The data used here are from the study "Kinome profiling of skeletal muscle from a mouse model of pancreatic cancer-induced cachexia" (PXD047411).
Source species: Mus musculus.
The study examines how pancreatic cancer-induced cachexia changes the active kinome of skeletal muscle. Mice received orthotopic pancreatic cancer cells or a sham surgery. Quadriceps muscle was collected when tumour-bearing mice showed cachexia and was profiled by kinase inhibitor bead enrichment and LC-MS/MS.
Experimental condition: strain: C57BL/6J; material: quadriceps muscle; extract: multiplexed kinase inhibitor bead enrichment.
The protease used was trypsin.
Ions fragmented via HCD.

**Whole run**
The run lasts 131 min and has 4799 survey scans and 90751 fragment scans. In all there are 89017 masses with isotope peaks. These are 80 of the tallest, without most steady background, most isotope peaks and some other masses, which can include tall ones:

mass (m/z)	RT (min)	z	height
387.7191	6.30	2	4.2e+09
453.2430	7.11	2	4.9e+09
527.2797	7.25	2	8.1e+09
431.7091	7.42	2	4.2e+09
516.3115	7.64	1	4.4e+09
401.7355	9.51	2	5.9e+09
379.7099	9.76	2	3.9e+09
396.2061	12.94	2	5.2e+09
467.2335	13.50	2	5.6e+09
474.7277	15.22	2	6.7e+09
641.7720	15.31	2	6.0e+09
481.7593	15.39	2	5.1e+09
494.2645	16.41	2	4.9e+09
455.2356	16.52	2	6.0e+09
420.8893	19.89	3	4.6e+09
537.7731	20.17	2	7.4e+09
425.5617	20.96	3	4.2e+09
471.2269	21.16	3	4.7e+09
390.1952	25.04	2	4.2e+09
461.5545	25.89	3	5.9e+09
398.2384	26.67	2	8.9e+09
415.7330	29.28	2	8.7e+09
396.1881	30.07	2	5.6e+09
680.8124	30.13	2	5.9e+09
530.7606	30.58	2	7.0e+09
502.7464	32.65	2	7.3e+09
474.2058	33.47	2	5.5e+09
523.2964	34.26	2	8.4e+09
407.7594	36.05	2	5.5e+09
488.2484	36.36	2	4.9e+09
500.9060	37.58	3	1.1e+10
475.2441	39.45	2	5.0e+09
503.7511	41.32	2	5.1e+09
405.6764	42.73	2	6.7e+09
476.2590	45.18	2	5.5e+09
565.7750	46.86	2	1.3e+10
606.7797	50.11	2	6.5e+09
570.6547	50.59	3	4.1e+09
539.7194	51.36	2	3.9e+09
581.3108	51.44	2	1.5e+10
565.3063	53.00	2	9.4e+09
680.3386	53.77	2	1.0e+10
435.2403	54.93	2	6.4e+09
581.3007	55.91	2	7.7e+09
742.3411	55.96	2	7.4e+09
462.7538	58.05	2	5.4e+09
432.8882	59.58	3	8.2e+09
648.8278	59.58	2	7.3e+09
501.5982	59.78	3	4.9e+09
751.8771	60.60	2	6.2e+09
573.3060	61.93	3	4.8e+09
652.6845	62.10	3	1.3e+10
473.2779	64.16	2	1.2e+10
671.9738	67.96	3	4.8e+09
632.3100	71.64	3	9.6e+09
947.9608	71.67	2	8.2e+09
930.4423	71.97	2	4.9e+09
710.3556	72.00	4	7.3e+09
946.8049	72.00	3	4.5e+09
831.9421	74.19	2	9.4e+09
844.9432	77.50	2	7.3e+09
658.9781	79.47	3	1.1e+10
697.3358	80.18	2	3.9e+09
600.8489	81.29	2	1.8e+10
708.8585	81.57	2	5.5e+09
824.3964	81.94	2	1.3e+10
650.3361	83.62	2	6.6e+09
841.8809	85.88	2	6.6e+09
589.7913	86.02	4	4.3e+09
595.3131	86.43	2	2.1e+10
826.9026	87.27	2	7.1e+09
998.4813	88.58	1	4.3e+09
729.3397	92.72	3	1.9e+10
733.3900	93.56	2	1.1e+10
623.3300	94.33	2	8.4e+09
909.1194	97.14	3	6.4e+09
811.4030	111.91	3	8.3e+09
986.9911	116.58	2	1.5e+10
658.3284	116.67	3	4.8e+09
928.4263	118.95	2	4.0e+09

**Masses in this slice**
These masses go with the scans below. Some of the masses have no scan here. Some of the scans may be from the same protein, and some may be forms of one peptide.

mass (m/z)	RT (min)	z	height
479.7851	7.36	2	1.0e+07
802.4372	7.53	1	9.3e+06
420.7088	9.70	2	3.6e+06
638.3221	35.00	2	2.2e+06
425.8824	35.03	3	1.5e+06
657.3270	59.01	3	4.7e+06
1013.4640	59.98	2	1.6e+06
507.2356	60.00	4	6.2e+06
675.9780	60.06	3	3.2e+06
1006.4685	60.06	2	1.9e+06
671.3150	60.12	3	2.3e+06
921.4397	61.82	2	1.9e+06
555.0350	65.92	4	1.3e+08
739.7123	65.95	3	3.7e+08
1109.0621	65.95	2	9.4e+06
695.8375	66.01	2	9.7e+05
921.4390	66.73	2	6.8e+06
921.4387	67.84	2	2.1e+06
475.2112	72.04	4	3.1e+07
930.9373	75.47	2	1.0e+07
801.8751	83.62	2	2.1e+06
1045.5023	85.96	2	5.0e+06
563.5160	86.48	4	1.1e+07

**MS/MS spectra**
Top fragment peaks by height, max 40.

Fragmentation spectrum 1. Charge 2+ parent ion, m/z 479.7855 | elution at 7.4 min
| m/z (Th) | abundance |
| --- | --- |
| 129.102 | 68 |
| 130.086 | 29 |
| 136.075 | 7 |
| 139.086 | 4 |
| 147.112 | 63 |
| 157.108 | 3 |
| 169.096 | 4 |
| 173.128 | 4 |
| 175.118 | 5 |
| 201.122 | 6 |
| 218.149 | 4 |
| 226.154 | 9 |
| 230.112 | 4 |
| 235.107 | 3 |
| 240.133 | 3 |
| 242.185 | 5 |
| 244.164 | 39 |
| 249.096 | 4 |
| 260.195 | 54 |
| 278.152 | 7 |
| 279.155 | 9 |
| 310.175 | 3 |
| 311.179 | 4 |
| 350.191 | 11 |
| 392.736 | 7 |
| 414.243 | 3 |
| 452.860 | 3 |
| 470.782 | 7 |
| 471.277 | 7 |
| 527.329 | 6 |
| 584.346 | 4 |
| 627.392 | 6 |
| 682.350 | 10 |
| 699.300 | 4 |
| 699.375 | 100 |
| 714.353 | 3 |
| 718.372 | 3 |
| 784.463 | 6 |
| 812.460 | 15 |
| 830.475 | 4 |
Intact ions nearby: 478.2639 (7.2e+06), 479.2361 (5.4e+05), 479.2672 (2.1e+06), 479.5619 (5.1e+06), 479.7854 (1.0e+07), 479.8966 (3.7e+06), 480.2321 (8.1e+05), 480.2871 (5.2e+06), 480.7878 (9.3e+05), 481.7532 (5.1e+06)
Rank 1: RKLEGDLK [99%]
Source protein: Myosin-4 (Myh4, Q5SX39) (or a close relative)
Labelled peaks:
699.375,b6
129.102,y1-H2O
147.112,y1
260.195,y2
130.086,y1-NH3
812.460,b7
350.191,b6(2+)
682.350,b6-NH3
471.277,precursor-NH3(2+)
470.782,precursor-H2O(2+)
784.463,a7
527.329,b4
242.185,y2-H2O
584.346,b5

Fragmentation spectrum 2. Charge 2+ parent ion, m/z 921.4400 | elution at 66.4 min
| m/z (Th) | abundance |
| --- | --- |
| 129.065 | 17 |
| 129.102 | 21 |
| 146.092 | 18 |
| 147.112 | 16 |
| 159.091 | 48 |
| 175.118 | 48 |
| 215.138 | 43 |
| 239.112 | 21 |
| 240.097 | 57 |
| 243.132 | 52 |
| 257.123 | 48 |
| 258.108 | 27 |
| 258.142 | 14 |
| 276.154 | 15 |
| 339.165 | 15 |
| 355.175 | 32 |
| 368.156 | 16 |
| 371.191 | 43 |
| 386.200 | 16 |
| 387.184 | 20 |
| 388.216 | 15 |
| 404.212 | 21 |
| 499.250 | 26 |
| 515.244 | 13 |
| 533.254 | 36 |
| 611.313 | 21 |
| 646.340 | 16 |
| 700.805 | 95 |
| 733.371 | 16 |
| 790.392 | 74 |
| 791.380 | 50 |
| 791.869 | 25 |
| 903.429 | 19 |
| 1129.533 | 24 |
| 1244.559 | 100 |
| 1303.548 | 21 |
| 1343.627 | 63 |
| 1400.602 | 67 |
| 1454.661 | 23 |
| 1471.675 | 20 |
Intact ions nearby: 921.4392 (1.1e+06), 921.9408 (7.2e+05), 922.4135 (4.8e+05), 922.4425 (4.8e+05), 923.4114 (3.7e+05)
Rank 1: LEQQVDD(-18.01)LEGSLEQEK [65%]; else LEQQVDDLE(-18.01)GSLEQEK [20%]
Positional isomers that this scan does not fully resolve.
Source protein: Myosin-4 (Myh4, Q5SX39) (or a close relative)
Labelled peaks, assuming the first:
1244.559,y11
790.392,y7
1343.627,y12
240.097,int EQ-H2O
243.132,b2
257.123,int QQ
215.138,a2
371.191,b3
533.254,y4
258.108,int EQ
499.250,b4
791.869,y14-NH3(2+)
1129.533,y10
1454.661,y13-NH3
129.102,y1-H2O
404.212,y3
1471.675,y13
387.184,y3-NH3
646.340,y5
733.371,y6
147.112,y1
386.200,y3-H2O
276.154,y2
258.142,y2-H2O
515.244,y4-H2O

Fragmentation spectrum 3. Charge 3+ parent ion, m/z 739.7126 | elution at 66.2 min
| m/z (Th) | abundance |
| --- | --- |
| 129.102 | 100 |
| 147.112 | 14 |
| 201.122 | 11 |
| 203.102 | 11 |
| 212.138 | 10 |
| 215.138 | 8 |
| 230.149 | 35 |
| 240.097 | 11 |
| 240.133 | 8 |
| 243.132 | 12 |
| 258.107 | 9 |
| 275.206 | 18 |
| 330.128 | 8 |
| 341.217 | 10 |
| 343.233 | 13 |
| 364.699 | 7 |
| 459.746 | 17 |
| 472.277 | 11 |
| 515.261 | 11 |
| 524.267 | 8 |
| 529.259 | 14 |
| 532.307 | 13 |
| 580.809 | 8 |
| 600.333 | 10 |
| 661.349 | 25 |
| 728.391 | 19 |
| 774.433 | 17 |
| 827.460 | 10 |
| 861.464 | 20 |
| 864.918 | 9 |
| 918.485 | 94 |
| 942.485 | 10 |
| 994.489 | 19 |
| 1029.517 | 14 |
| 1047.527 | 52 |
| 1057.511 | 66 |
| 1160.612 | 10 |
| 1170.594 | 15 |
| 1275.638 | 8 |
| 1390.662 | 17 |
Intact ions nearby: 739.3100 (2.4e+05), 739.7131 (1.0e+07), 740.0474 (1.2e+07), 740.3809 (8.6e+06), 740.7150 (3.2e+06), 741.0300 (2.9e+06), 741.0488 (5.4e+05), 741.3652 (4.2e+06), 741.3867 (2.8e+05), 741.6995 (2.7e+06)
Rank 1: TKLEQQVDDLEGSLEQEKK [99%]
Source protein: Myosin-4 (Myh4, Q5SX39) (or a close relative)
Labelled peaks:
129.102,y1-H2O
918.485,y8
1057.511,b9
1047.527,y9
230.149,b2
661.349,y5
861.464,y7
994.489,y17(2+)
728.391,b6
275.206,y2
1390.662,y12
774.433,y6
459.746,y8(2+)
1170.594,b10
147.112,y1
529.259,b9(2+)
1029.517,y9-H2O
532.307,y4
343.233,b3
243.132,int LE
515.261,y9-H2O(2+)
201.122,int SL
472.277,b4
240.097,int EQ-H2O
600.333,b5
827.460,b7
212.138,b2-H2O
942.485,b8
1160.612,y10
864.918,y15-NH3(2+)
258.107,int EQ
524.267,y9(2+)
1275.638,y11
215.138,int LE-CO
330.128,int VDD
580.809,y10(2+)
364.699,b6(2+)

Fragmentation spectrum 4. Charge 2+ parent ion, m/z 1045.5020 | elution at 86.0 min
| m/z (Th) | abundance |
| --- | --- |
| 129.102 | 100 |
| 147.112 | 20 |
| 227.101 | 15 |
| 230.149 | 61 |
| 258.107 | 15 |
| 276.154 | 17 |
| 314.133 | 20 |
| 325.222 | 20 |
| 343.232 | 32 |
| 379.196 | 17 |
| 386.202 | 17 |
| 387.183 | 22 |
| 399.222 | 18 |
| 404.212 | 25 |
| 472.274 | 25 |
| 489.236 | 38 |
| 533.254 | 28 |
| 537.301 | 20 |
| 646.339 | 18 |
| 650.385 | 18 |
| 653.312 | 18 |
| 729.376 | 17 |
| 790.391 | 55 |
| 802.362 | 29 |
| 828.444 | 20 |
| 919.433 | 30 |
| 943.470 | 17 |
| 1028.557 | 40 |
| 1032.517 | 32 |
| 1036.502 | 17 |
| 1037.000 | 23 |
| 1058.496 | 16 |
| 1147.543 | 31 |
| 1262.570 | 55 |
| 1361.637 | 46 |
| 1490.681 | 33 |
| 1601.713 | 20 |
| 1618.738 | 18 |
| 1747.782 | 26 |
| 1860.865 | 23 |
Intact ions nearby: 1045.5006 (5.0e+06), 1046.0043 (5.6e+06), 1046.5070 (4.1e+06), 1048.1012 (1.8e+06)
Relative to scan 3, this peptide measures about 127.13 Da lighter. Recurring here: that scan's b2, b3, b4 and y1.
Rank 1: TKLEQQ(+0.98)VDDLEGSLEQEK [95%]
Source protein: Myosin-4 (Myh4, Q5SX39) (or a close relative)
Labelled peaks:
129.102,y1-H2O
230.149,b2
790.391,y7
1262.570,y11
1361.637,y12
1490.681,y13
1032.517,y9
343.232,b3
1147.543,y10
919.433,y8
533.254,y4
1747.782,y15
404.212,y3
472.274,b4
1037.000,precursor-NH3(2+)
1860.865,y16
387.183,y3-NH3
147.112,y1
1601.713,y14-NH3
325.222,b3-H2O
828.444,b7
1618.738,y14
646.339,y5
729.376,b6
276.154,y2
386.202,y3-H2O
1036.502,precursor-H2O(2+)
943.470,b8
1058.496,b9
258.107,int EQ

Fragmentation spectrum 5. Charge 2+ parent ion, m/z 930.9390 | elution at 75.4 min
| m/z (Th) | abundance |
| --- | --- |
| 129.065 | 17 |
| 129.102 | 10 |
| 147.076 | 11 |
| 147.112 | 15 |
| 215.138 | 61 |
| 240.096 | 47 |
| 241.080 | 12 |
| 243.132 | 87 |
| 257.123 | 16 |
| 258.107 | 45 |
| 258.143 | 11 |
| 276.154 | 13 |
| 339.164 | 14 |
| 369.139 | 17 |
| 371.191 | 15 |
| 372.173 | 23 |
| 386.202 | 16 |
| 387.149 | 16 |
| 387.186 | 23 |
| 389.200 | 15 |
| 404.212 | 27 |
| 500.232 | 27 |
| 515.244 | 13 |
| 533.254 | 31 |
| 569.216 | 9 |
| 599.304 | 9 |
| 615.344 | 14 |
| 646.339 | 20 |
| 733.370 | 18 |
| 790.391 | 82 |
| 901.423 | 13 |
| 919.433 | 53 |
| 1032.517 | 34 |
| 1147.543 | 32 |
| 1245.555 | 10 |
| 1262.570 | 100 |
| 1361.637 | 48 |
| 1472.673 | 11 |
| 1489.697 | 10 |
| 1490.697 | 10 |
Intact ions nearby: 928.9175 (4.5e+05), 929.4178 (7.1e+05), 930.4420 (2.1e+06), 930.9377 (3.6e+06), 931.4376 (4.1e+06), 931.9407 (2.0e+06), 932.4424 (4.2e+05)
Compared with scan 4, this peptide measures about 229.13 Da lighter. The peaks in common include scan 4's y4, y5, y7, y8, y9, y10, y11 and y12. Shifted by that mass: scan 4's b7 to 599.304 (b5 here).
Rank 1: LEQ(+0.98)QVDDLEGSLEQEK [75%]; else LEQQ(+0.98)VDDLEGSLEQEK [20%]
Positional isomers that this scan does not fully resolve.
Source protein: Myosin-4 (Myh4, Q5SX39) (or a close relative)
Labelled peaks, assuming the first:
1262.570,y11
243.132,b2
790.391,y7
215.138,a2
919.433,y8
1361.637,y12
258.107,int Q(+0.98)Q
1032.517,y9
1147.543,y10
533.254,y4
500.232,b4
404.212,y3
372.173,b3
387.186,y3-NH3
646.339,y5
733.370,y6
369.139,int EQ(+0.98)Q-H2O
386.202,y3-H2O
387.149,int EQ(+0.98)Q
371.191,int LEQ
147.112,y1
276.154,y2
901.423,y8-H2O
515.244,y4-H2O
1472.673,y13-NH3
258.143,y2-H2O
1490.697,y13 M+1
129.102,y1-H2O
1489.697,y13
599.304,b5

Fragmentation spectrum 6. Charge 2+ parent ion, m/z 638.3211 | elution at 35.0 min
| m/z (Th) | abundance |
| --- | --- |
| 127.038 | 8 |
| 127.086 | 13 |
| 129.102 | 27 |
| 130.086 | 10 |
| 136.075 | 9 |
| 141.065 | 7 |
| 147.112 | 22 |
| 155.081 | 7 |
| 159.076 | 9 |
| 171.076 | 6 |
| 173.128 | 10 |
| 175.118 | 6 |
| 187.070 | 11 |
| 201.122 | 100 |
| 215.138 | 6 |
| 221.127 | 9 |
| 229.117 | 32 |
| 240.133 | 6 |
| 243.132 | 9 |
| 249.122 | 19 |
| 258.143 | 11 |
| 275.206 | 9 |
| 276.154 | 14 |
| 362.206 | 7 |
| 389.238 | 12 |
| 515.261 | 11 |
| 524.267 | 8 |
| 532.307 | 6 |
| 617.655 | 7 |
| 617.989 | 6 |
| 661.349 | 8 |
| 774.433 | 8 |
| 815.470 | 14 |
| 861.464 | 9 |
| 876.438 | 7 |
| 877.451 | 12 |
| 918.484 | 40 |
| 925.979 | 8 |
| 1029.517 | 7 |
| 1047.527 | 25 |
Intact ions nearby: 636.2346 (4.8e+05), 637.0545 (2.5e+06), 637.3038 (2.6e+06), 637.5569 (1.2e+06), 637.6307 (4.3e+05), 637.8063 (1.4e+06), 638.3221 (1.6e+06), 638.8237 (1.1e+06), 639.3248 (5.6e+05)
Compared with scan 3, the neutral mass is about 941.49 Da lighter. The peaks in common include scan 3's y2, y4, y5, y6, y7, y8, y9 and y9(2+).
Rank 1: DLEGSLEQEKK [99%]
Source protein: Myosin-4 (Myh4, Q5SX39) (or a close relative)
Labelled peaks:
201.122,a2
918.484,y8
229.117,b2
129.102,y1-H2O
1047.527,y9
147.112,y1
187.070,int EG
258.143,int EK
515.261,y9-H2O(2+)
130.086,y1-NH3
861.464,y7
275.206,y2
159.076,int EG-CO
243.132,int LE
774.433,y6
661.349,y5
524.267,y9(2+)
1029.517,y9-H2O
215.138,int LE-CO
240.133,int EK-H2O
532.307,y4

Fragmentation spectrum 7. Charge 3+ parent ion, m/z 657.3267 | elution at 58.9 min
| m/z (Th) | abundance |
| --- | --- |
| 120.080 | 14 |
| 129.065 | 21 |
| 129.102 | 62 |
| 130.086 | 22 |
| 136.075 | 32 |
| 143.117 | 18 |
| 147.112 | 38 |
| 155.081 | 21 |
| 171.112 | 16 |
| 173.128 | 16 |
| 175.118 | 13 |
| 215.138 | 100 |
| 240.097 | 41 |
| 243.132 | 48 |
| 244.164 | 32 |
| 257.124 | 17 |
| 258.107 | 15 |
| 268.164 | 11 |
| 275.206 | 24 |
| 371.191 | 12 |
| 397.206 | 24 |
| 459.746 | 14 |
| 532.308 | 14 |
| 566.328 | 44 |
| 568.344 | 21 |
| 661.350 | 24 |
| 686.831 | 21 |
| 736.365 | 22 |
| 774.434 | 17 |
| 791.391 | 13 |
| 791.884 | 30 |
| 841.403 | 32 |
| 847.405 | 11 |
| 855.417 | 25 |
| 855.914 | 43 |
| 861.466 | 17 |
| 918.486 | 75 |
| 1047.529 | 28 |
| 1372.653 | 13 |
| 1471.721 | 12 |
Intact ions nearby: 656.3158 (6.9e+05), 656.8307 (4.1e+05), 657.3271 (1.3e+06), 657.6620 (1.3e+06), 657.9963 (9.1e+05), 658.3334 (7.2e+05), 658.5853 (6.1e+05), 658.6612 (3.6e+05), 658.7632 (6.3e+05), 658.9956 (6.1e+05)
Rank 1: LEQQVD(-18.01)DLEGSLEQEKK [45%]; else LEQQVDD(-18.01)LEGSLEQEKK [45%]
Positional isomers that this scan does not fully resolve.
Source protein: Myosin-4 (Myh4, Q5SX39) (or a close relative)
Labelled peaks, assuming the first:
215.138,a2
918.486,y8
129.102,y1-H2O
243.132,b2
855.914,y15-NH3(2+)
240.097,int EQ-H2O
147.112,y1
791.884,y14-NH3(2+)
1047.529,y9
855.417,y15-H2O(2+)
275.206,y2
661.350,y5
736.365,y13(2+)
130.086,y1-NH3
686.831,y12(2+)
257.124,int QQ
861.466,y7
774.434,y6
258.107,int EQ
532.308,y4
459.746,y8(2+)
791.391,y14-H2O(2+)
1372.653,y12
371.191,b3
1471.721,y13

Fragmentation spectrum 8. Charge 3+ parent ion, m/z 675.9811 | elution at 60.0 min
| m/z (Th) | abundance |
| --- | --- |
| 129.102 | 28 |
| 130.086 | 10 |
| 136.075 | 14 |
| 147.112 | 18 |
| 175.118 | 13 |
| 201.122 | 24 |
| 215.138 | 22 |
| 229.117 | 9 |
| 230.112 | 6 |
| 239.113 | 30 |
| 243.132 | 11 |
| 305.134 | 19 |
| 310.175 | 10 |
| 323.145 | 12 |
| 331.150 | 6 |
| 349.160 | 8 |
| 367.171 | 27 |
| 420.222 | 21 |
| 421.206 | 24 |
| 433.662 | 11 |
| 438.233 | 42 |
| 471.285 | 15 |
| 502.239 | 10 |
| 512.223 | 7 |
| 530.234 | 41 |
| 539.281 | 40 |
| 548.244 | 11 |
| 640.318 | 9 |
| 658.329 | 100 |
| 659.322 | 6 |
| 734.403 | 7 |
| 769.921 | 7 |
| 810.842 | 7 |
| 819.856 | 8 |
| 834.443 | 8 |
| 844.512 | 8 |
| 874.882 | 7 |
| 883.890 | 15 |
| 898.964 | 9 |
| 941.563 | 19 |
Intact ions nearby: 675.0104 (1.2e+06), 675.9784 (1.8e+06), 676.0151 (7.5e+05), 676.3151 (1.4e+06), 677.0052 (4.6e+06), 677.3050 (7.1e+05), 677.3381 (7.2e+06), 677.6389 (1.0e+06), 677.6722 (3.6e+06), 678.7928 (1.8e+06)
Rank 1: LEQQVDDLEGSLEQEKK, carrying a potassium ion in place of a proton (+37.956 Da) at an undetermined site [30%]
Source protein: Myosin-4 (Myh4, Q5SX39) (or a close relative), if the peptide is right
Labelled peaks:
129.102,y1-H2O
215.138,a2
147.112,y1
883.890,y15-NH3(2+)
243.132,b2
130.086,y1-NH3
819.856,y14-NH3(2+)

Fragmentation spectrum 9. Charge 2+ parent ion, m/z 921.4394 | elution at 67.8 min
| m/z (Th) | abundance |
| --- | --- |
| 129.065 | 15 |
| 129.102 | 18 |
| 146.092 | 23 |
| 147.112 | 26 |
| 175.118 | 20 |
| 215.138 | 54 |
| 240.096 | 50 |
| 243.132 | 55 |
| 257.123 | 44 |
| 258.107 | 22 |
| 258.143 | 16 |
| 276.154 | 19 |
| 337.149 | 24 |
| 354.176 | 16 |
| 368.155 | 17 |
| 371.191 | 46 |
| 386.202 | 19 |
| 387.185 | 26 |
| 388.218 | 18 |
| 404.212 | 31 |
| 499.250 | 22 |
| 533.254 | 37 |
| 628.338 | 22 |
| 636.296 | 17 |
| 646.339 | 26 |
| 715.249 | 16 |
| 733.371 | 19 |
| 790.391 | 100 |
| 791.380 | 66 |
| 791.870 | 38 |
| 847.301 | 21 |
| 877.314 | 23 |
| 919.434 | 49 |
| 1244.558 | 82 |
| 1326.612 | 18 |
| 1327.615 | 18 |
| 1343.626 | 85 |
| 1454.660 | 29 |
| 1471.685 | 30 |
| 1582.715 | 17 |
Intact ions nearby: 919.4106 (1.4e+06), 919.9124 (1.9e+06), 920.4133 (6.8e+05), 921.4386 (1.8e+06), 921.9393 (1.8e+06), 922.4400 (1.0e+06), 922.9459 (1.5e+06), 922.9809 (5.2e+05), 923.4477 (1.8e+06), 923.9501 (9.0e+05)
Rank 1: LEQQVD(-18.01)DLEGSLEQEK [45%]; else LEQQVDD(-18.01)LEGSLEQEK [45%]
Positional isomers that this scan does not fully resolve.
Source protein: Myosin-4 (Myh4, Q5SX39) (or a close relative)
Labelled peaks, assuming the first:
790.391,y7
1343.626,y12
1244.558,y11
243.132,b2
215.138,a2
240.096,int EQ-H2O
919.434,y8
371.191,b3
257.123,int QQ
533.254,y4
404.212,y3
1471.685,y13
1454.660,y13-NH3
147.112,y1
387.185,y3-NH3
646.339,y5
258.107,int EQ
499.250,b4
276.154,y2
733.371,y6
386.202,y3-H2O
1327.615,y12-NH3 M+1
1326.612,y12-NH3
129.102,y1-H2O
1582.715,y14-NH3
258.143,y2-H2O

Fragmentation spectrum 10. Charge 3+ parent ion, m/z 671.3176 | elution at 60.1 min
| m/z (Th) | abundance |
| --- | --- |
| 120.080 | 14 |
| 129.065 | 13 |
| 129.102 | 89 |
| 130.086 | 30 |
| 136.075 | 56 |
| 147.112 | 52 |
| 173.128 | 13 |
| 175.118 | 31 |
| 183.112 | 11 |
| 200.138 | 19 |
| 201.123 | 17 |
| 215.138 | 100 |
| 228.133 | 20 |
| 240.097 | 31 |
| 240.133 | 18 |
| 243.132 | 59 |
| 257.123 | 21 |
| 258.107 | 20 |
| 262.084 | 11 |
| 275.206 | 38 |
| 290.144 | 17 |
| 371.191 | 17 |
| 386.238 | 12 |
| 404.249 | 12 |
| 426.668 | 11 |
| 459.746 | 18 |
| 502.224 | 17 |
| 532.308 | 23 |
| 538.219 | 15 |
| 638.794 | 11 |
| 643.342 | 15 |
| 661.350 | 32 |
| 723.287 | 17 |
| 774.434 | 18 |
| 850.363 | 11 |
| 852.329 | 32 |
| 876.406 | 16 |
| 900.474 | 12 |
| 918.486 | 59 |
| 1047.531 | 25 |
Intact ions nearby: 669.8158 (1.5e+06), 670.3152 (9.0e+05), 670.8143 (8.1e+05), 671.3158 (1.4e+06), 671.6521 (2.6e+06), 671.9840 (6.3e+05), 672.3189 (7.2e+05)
Relative to scan 3, this peptide measures about 205.18 Da lighter. Shared peaks include scan 3's y1, y2, y4, y5, y6, y8, y8(2+) and y9. Moved by the same mass: scan 3's b9 to 852.329 (b7 here).
Rank 1: LEQQVDDLEGSLEQEKK plus an aluminium ion in place of three protons (+23.958 Da), site not determined [90%]
Source protein: Myosin-4 (Myh4, Q5SX39) (or a close relative)
Labelled peaks:
215.138,a2
129.102,y1-H2O
918.486,y8
243.132,b2
147.112,y1
275.206,y2
852.329,b7
661.350,y5
240.097,int EQ-H2O
130.086,y1-NH3
1047.531,y9
532.308,y4
257.123,int QQ
258.107,int EQ
228.133,int QV
200.138,int QV-CO
774.434,y6
459.746,y8(2+)
201.123,int SL
371.191,b3
876.406,y15-H2O(2+)
643.342,y5-H2O
173.128,int SL-CO
404.249,y3
900.474,y8-H2O
386.238,y3-H2O
183.112,int SL-H2O

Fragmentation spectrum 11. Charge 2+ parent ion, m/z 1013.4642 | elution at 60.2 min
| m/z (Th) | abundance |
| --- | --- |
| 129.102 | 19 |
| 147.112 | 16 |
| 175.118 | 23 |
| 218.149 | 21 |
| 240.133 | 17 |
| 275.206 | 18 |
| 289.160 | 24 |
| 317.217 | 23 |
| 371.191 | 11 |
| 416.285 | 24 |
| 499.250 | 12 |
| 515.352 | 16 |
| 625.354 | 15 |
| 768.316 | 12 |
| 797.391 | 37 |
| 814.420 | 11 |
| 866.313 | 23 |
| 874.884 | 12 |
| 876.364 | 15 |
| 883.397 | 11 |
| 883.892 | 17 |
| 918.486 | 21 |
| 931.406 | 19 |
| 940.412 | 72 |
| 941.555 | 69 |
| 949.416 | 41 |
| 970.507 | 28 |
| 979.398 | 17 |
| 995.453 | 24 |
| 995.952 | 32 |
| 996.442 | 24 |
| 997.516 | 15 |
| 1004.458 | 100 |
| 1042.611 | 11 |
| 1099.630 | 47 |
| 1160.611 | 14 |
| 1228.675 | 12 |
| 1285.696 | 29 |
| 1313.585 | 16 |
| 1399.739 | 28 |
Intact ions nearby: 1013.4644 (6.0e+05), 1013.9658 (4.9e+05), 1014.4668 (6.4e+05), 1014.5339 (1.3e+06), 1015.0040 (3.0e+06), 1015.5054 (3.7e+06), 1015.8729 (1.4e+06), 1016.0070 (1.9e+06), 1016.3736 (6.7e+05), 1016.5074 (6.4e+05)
Compared with scan 10, the neutral mass is about 13.98 Da heavier. The peaks in common include that scan's b3, y1, y2 and y8. Moved by the same mass: scan 10's b7 to 866.313.
Rank 1: LEQQVDDLEGSLEQEKK, carrying a calcium ion in place of two protons (+37.947 Da) at an undetermined site [90%]
Source protein: Myosin-4 (Myh4, Q5SX39) (or a close relative)
Labelled peaks:
1004.458,precursor-H2O(2+)
940.412,b16(2+)
866.313,b7
918.486,y8
931.406,b16-H2O(2+)
129.102,y1-H2O
275.206,y2
883.892,y15-NH3(2+)
979.398,b8
147.112,y1
1313.585,y11
1160.611,y10
499.250,b4
883.397,y15-H2O(2+)
371.191,b3

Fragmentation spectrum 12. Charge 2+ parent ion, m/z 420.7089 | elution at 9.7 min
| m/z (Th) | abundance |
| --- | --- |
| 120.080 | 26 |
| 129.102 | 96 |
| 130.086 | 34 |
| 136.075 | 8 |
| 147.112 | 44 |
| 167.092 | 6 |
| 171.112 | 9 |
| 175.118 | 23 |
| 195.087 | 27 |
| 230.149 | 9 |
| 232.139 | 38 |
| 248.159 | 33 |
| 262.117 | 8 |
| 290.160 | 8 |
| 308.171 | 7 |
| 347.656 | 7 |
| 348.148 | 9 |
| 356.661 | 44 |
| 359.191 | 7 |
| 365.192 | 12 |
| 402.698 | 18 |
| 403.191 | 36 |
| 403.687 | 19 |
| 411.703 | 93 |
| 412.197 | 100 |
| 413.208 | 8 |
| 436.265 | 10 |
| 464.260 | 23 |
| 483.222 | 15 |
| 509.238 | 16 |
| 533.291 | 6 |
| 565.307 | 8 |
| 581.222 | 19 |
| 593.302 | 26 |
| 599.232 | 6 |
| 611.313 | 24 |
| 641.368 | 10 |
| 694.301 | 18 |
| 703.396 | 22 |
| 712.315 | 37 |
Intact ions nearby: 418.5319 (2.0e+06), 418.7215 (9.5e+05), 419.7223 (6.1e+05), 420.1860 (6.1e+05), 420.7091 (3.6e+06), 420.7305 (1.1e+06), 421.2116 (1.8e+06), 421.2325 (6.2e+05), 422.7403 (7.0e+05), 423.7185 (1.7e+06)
Against scan 1, this peptide measures about 118.15 Da lighter. Recurring here: scan 1's y1. Moved by the same mass: scan 1's b6 to 581.222 (b5 here), b7 to 694.301 (b6 here).
Rank 1: KLEGDLK, carrying a calcium ion in place of two protons (+37.947 Da) at an undetermined site [90%]
Source protein: Myosin-4 (Myh4, Q5SX39) (or a close relative)
Labelled peaks:
412.197,precursor-NH3(2+)
129.102,y1-H2O
411.703,precursor-H2O(2+)
147.112,y1
356.661,y6(2+)
712.315,y6
130.086,y1-NH3
581.222,b5
694.301,b6
348.148,y6-NH3(2+)
347.656,b6(2+)
599.232,y5

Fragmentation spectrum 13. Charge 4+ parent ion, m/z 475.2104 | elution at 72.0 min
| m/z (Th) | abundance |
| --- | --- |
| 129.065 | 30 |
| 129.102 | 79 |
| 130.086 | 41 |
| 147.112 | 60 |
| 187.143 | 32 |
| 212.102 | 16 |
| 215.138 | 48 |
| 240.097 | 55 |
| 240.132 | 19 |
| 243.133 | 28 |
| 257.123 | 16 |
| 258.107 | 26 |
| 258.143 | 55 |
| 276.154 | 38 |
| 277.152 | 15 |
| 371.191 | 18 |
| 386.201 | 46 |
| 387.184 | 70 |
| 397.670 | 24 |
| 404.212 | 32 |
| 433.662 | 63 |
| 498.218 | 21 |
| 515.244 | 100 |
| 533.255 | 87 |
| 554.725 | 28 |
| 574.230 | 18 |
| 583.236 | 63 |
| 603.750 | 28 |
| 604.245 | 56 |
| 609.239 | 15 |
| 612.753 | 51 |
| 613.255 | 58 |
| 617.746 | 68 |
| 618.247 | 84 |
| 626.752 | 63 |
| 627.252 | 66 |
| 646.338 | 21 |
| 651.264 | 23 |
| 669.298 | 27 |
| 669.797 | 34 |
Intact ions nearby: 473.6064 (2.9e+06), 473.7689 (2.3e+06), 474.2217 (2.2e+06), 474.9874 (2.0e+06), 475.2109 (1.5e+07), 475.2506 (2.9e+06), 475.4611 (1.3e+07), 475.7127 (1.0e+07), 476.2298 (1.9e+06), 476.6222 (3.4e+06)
Rank 1: LEQQVDDLEGSLEQEK and a calcium ion in place of two protons (+37.947 Da), position not fixed by the fragments [40%]
Source protein: Myosin-4 (Myh4, Q5SX39) (or a close relative), if the peptide is right
Labelled peaks:
515.244,y4-H2O
533.255,y4
129.102,y1-H2O
387.184,y3-NH3
147.112,y1
258.143,y2-H2O
215.138,a2
386.201,y3-H2O
130.086,y1-NH3
276.154,y2
404.212,y3
243.133,b2
646.338,y5
371.191,b3

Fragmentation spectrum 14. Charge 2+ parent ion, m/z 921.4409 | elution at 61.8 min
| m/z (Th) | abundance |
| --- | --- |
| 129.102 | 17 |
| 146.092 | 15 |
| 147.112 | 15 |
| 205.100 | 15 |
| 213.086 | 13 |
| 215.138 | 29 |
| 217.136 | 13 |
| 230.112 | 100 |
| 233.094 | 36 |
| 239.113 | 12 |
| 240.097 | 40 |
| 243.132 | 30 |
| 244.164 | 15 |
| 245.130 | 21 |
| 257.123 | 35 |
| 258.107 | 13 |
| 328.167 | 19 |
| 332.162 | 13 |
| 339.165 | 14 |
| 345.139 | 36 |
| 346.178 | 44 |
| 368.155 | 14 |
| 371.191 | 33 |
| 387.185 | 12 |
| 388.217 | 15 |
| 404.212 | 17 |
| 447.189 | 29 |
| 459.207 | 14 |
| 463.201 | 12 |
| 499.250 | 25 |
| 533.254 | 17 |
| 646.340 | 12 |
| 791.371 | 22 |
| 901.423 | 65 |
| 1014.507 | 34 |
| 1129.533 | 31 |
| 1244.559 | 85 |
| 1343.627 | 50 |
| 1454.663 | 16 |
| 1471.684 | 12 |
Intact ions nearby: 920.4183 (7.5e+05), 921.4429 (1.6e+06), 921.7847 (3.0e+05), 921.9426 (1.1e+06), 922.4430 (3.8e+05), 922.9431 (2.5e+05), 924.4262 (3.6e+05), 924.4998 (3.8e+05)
Against scan 10, the neutral mass is about 170.06 Da lighter. The peaks in common include scan 10's b2, b3 and y1.
Rank 1: LEQQVDDLEGS(-18.01)LEQEK [55%]; else LEQQVDDLE(-18.01)GSLEQEK [35%]
Positional isomers that this scan does not fully resolve.
Source protein: Myosin-4 (Myh4, Q5SX39) (or a close relative)
Labelled peaks, assuming the first:
230.112,int EQ-CO
1244.559,y11
901.423,y8
1343.627,y12
240.097,int EQ-H2O
257.123,int QQ
1014.507,y9
371.191,b3
1129.533,y10
243.132,b2
215.138,a2
499.250,b4
791.371,y14-H2O(2+)
404.212,y3
129.102,y1-H2O
533.254,y4
1454.663,y13-NH3
147.112,y1
258.107,int EQ
1471.684,y13
387.185,y3-NH3
646.340,y5

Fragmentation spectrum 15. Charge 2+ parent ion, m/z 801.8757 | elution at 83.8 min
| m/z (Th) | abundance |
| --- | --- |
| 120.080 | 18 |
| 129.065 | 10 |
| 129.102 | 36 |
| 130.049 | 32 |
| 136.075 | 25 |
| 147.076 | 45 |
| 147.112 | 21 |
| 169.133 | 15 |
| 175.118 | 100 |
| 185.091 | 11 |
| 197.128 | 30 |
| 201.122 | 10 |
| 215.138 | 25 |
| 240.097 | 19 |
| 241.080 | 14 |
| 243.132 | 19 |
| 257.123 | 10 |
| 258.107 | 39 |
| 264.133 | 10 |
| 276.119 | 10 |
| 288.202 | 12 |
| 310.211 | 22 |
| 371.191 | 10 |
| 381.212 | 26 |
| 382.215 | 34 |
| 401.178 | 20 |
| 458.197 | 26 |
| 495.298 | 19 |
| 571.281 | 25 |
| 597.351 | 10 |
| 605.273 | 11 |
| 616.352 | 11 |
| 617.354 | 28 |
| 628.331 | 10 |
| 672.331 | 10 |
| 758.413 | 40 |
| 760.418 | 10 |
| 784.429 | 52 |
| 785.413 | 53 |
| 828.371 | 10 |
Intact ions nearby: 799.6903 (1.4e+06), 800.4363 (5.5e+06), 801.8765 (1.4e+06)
Rank 1: LEQQVDDLEGSLEQ [85%]
Source protein: Myosin-4 (Myh4, Q5SX39) (or a close relative)
Labelled peaks:
147.076,y1
258.107,y2-H2O
130.049,y1-NH3
215.138,a2
243.132,b2
276.119,y2
828.371,b7
129.065,y1-H2O
371.191,b3

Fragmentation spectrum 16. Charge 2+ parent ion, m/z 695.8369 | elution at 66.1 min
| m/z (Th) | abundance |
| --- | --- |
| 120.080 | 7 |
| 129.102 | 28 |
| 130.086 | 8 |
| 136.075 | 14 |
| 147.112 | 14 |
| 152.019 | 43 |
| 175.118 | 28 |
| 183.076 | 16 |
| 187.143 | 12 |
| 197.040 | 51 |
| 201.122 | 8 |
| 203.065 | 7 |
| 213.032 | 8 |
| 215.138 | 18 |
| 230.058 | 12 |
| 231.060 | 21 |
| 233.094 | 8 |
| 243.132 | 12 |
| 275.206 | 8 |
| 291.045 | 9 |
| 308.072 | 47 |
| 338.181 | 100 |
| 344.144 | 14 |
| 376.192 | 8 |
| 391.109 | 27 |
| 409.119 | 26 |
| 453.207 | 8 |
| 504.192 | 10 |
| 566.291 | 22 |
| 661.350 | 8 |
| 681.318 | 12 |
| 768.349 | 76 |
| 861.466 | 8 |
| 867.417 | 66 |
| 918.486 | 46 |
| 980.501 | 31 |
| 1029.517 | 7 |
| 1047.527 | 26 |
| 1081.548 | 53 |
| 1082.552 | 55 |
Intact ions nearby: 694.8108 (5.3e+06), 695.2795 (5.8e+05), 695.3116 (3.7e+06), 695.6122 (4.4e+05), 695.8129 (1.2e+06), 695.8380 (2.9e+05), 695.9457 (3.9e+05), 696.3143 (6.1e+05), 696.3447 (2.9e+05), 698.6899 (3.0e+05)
Compared with scan 6, the neutral mass is about 115.03 Da heavier. Shared peaks include that scan's y1, y2, y5, y7, y8 and y9. Shifted by that mass: scan 6's b2 to 344.144 (b3 here).
Rank 1: DDLEGSLEQEKK [99%]
Source protein: Myosin-4 (Myh4, Q5SX39) (or a close relative)
Labelled peaks:
918.486,y8
129.102,y1-H2O
1047.527,y9
231.060,b2
147.112,y1
344.144,b3
130.086,y1-NH3
661.350,y5
861.466,y7
275.206,y2
1029.517,y9-H2O
203.065,a2

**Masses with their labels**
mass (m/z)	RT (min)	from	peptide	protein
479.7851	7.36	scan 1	RKLEGDLK	Myh4 (or a close relative)
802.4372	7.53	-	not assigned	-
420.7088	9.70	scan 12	KLEGDLK and a calcium ion in place of two protons (+37.947 Da), position not fixed by the fragments	Myh4 (or a close relative)
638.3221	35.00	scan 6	DLEGSLEQEKK	Myh4 (or a close relative)
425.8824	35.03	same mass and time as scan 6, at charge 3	DLEGSLEQEKK	Myh4 (or a close relative)
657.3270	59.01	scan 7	LEQQVD(-18.01)DLEGSLEQEKK (site uncertain)	Myh4 (or a close relative)
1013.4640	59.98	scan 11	LEQQVDDLEGSLEQEKK with a calcium ion in place of two protons (+37.947 Da) (unlocalised)	Myh4 (or a close relative)
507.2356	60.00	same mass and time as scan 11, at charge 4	LEQQVDDLEGSLEQEKK + a calcium ion in place of two protons (+37.947 Da) (site open)	Myh4 (or a close relative)
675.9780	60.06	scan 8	LEQQVDDLEGSLEQEKK, carrying a potassium ion in place of a proton (+37.956 Da) at an undetermined site (only a guess)	Myh4 (or a close relative), if the peptide is right
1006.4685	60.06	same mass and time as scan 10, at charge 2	LEQQVDDLEGSLEQEKK with an aluminium ion in place of three protons (+23.958 Da) (unlocalised)	Myh4 (or a close relative)
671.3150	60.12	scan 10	LEQQVDDLEGSLEQEKK + an aluminium ion in place of three protons (+23.958 Da) (site open)	Myh4 (or a close relative)
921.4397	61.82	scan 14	LEQQVDDLEGS(-18.01)LEQEK (site uncertain)	Myh4 (or a close relative)
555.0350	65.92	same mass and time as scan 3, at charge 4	TKLEQQVDDLEGSLEQEKK	Myh4 (or a close relative)
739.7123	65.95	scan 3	TKLEQQVDDLEGSLEQEKK	Myh4 (or a close relative)
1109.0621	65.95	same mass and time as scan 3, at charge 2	TKLEQQVDDLEGSLEQEKK	Myh4 (or a close relative)
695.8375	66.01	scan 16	DDLEGSLEQEKK	Myh4 (or a close relative)
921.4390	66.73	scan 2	LEQQVDD(-18.01)LEGSLEQEK (site uncertain)	Myh4 (or a close relative)
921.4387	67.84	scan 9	LEQQVD(-18.01)DLEGSLEQEK (site uncertain)	Myh4 (or a close relative)
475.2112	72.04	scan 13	LEQQVDDLEGSLEQEK, carrying a calcium ion in place of two protons (+37.947 Da) at an undetermined site (only a guess)	Myh4 (or a close relative), if the peptide is right
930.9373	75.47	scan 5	LEQ(+0.98)QVDDLEGSLEQEK (site uncertain)	Myh4 (or a close relative)
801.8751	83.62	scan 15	LEQQVDDLEGSLEQ	Myh4 (or a close relative)
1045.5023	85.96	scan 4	TKLEQQ(+0.98)VDDLEGSLEQEK	Myh4 (or a close relative)
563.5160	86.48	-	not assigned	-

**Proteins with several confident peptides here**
- Scans 1, 2, 3, 4, 5, 6, 7, 9, 10, 11, 12, 14, 15 and 16: 9 peptides of Myosin-4 (Myh4, Q5SX39). These scans cover residues 1029-1047 and 1057-1064 of its 1939 residues. Each could also come from a close relative. Scans 8 and 13 may belong here too.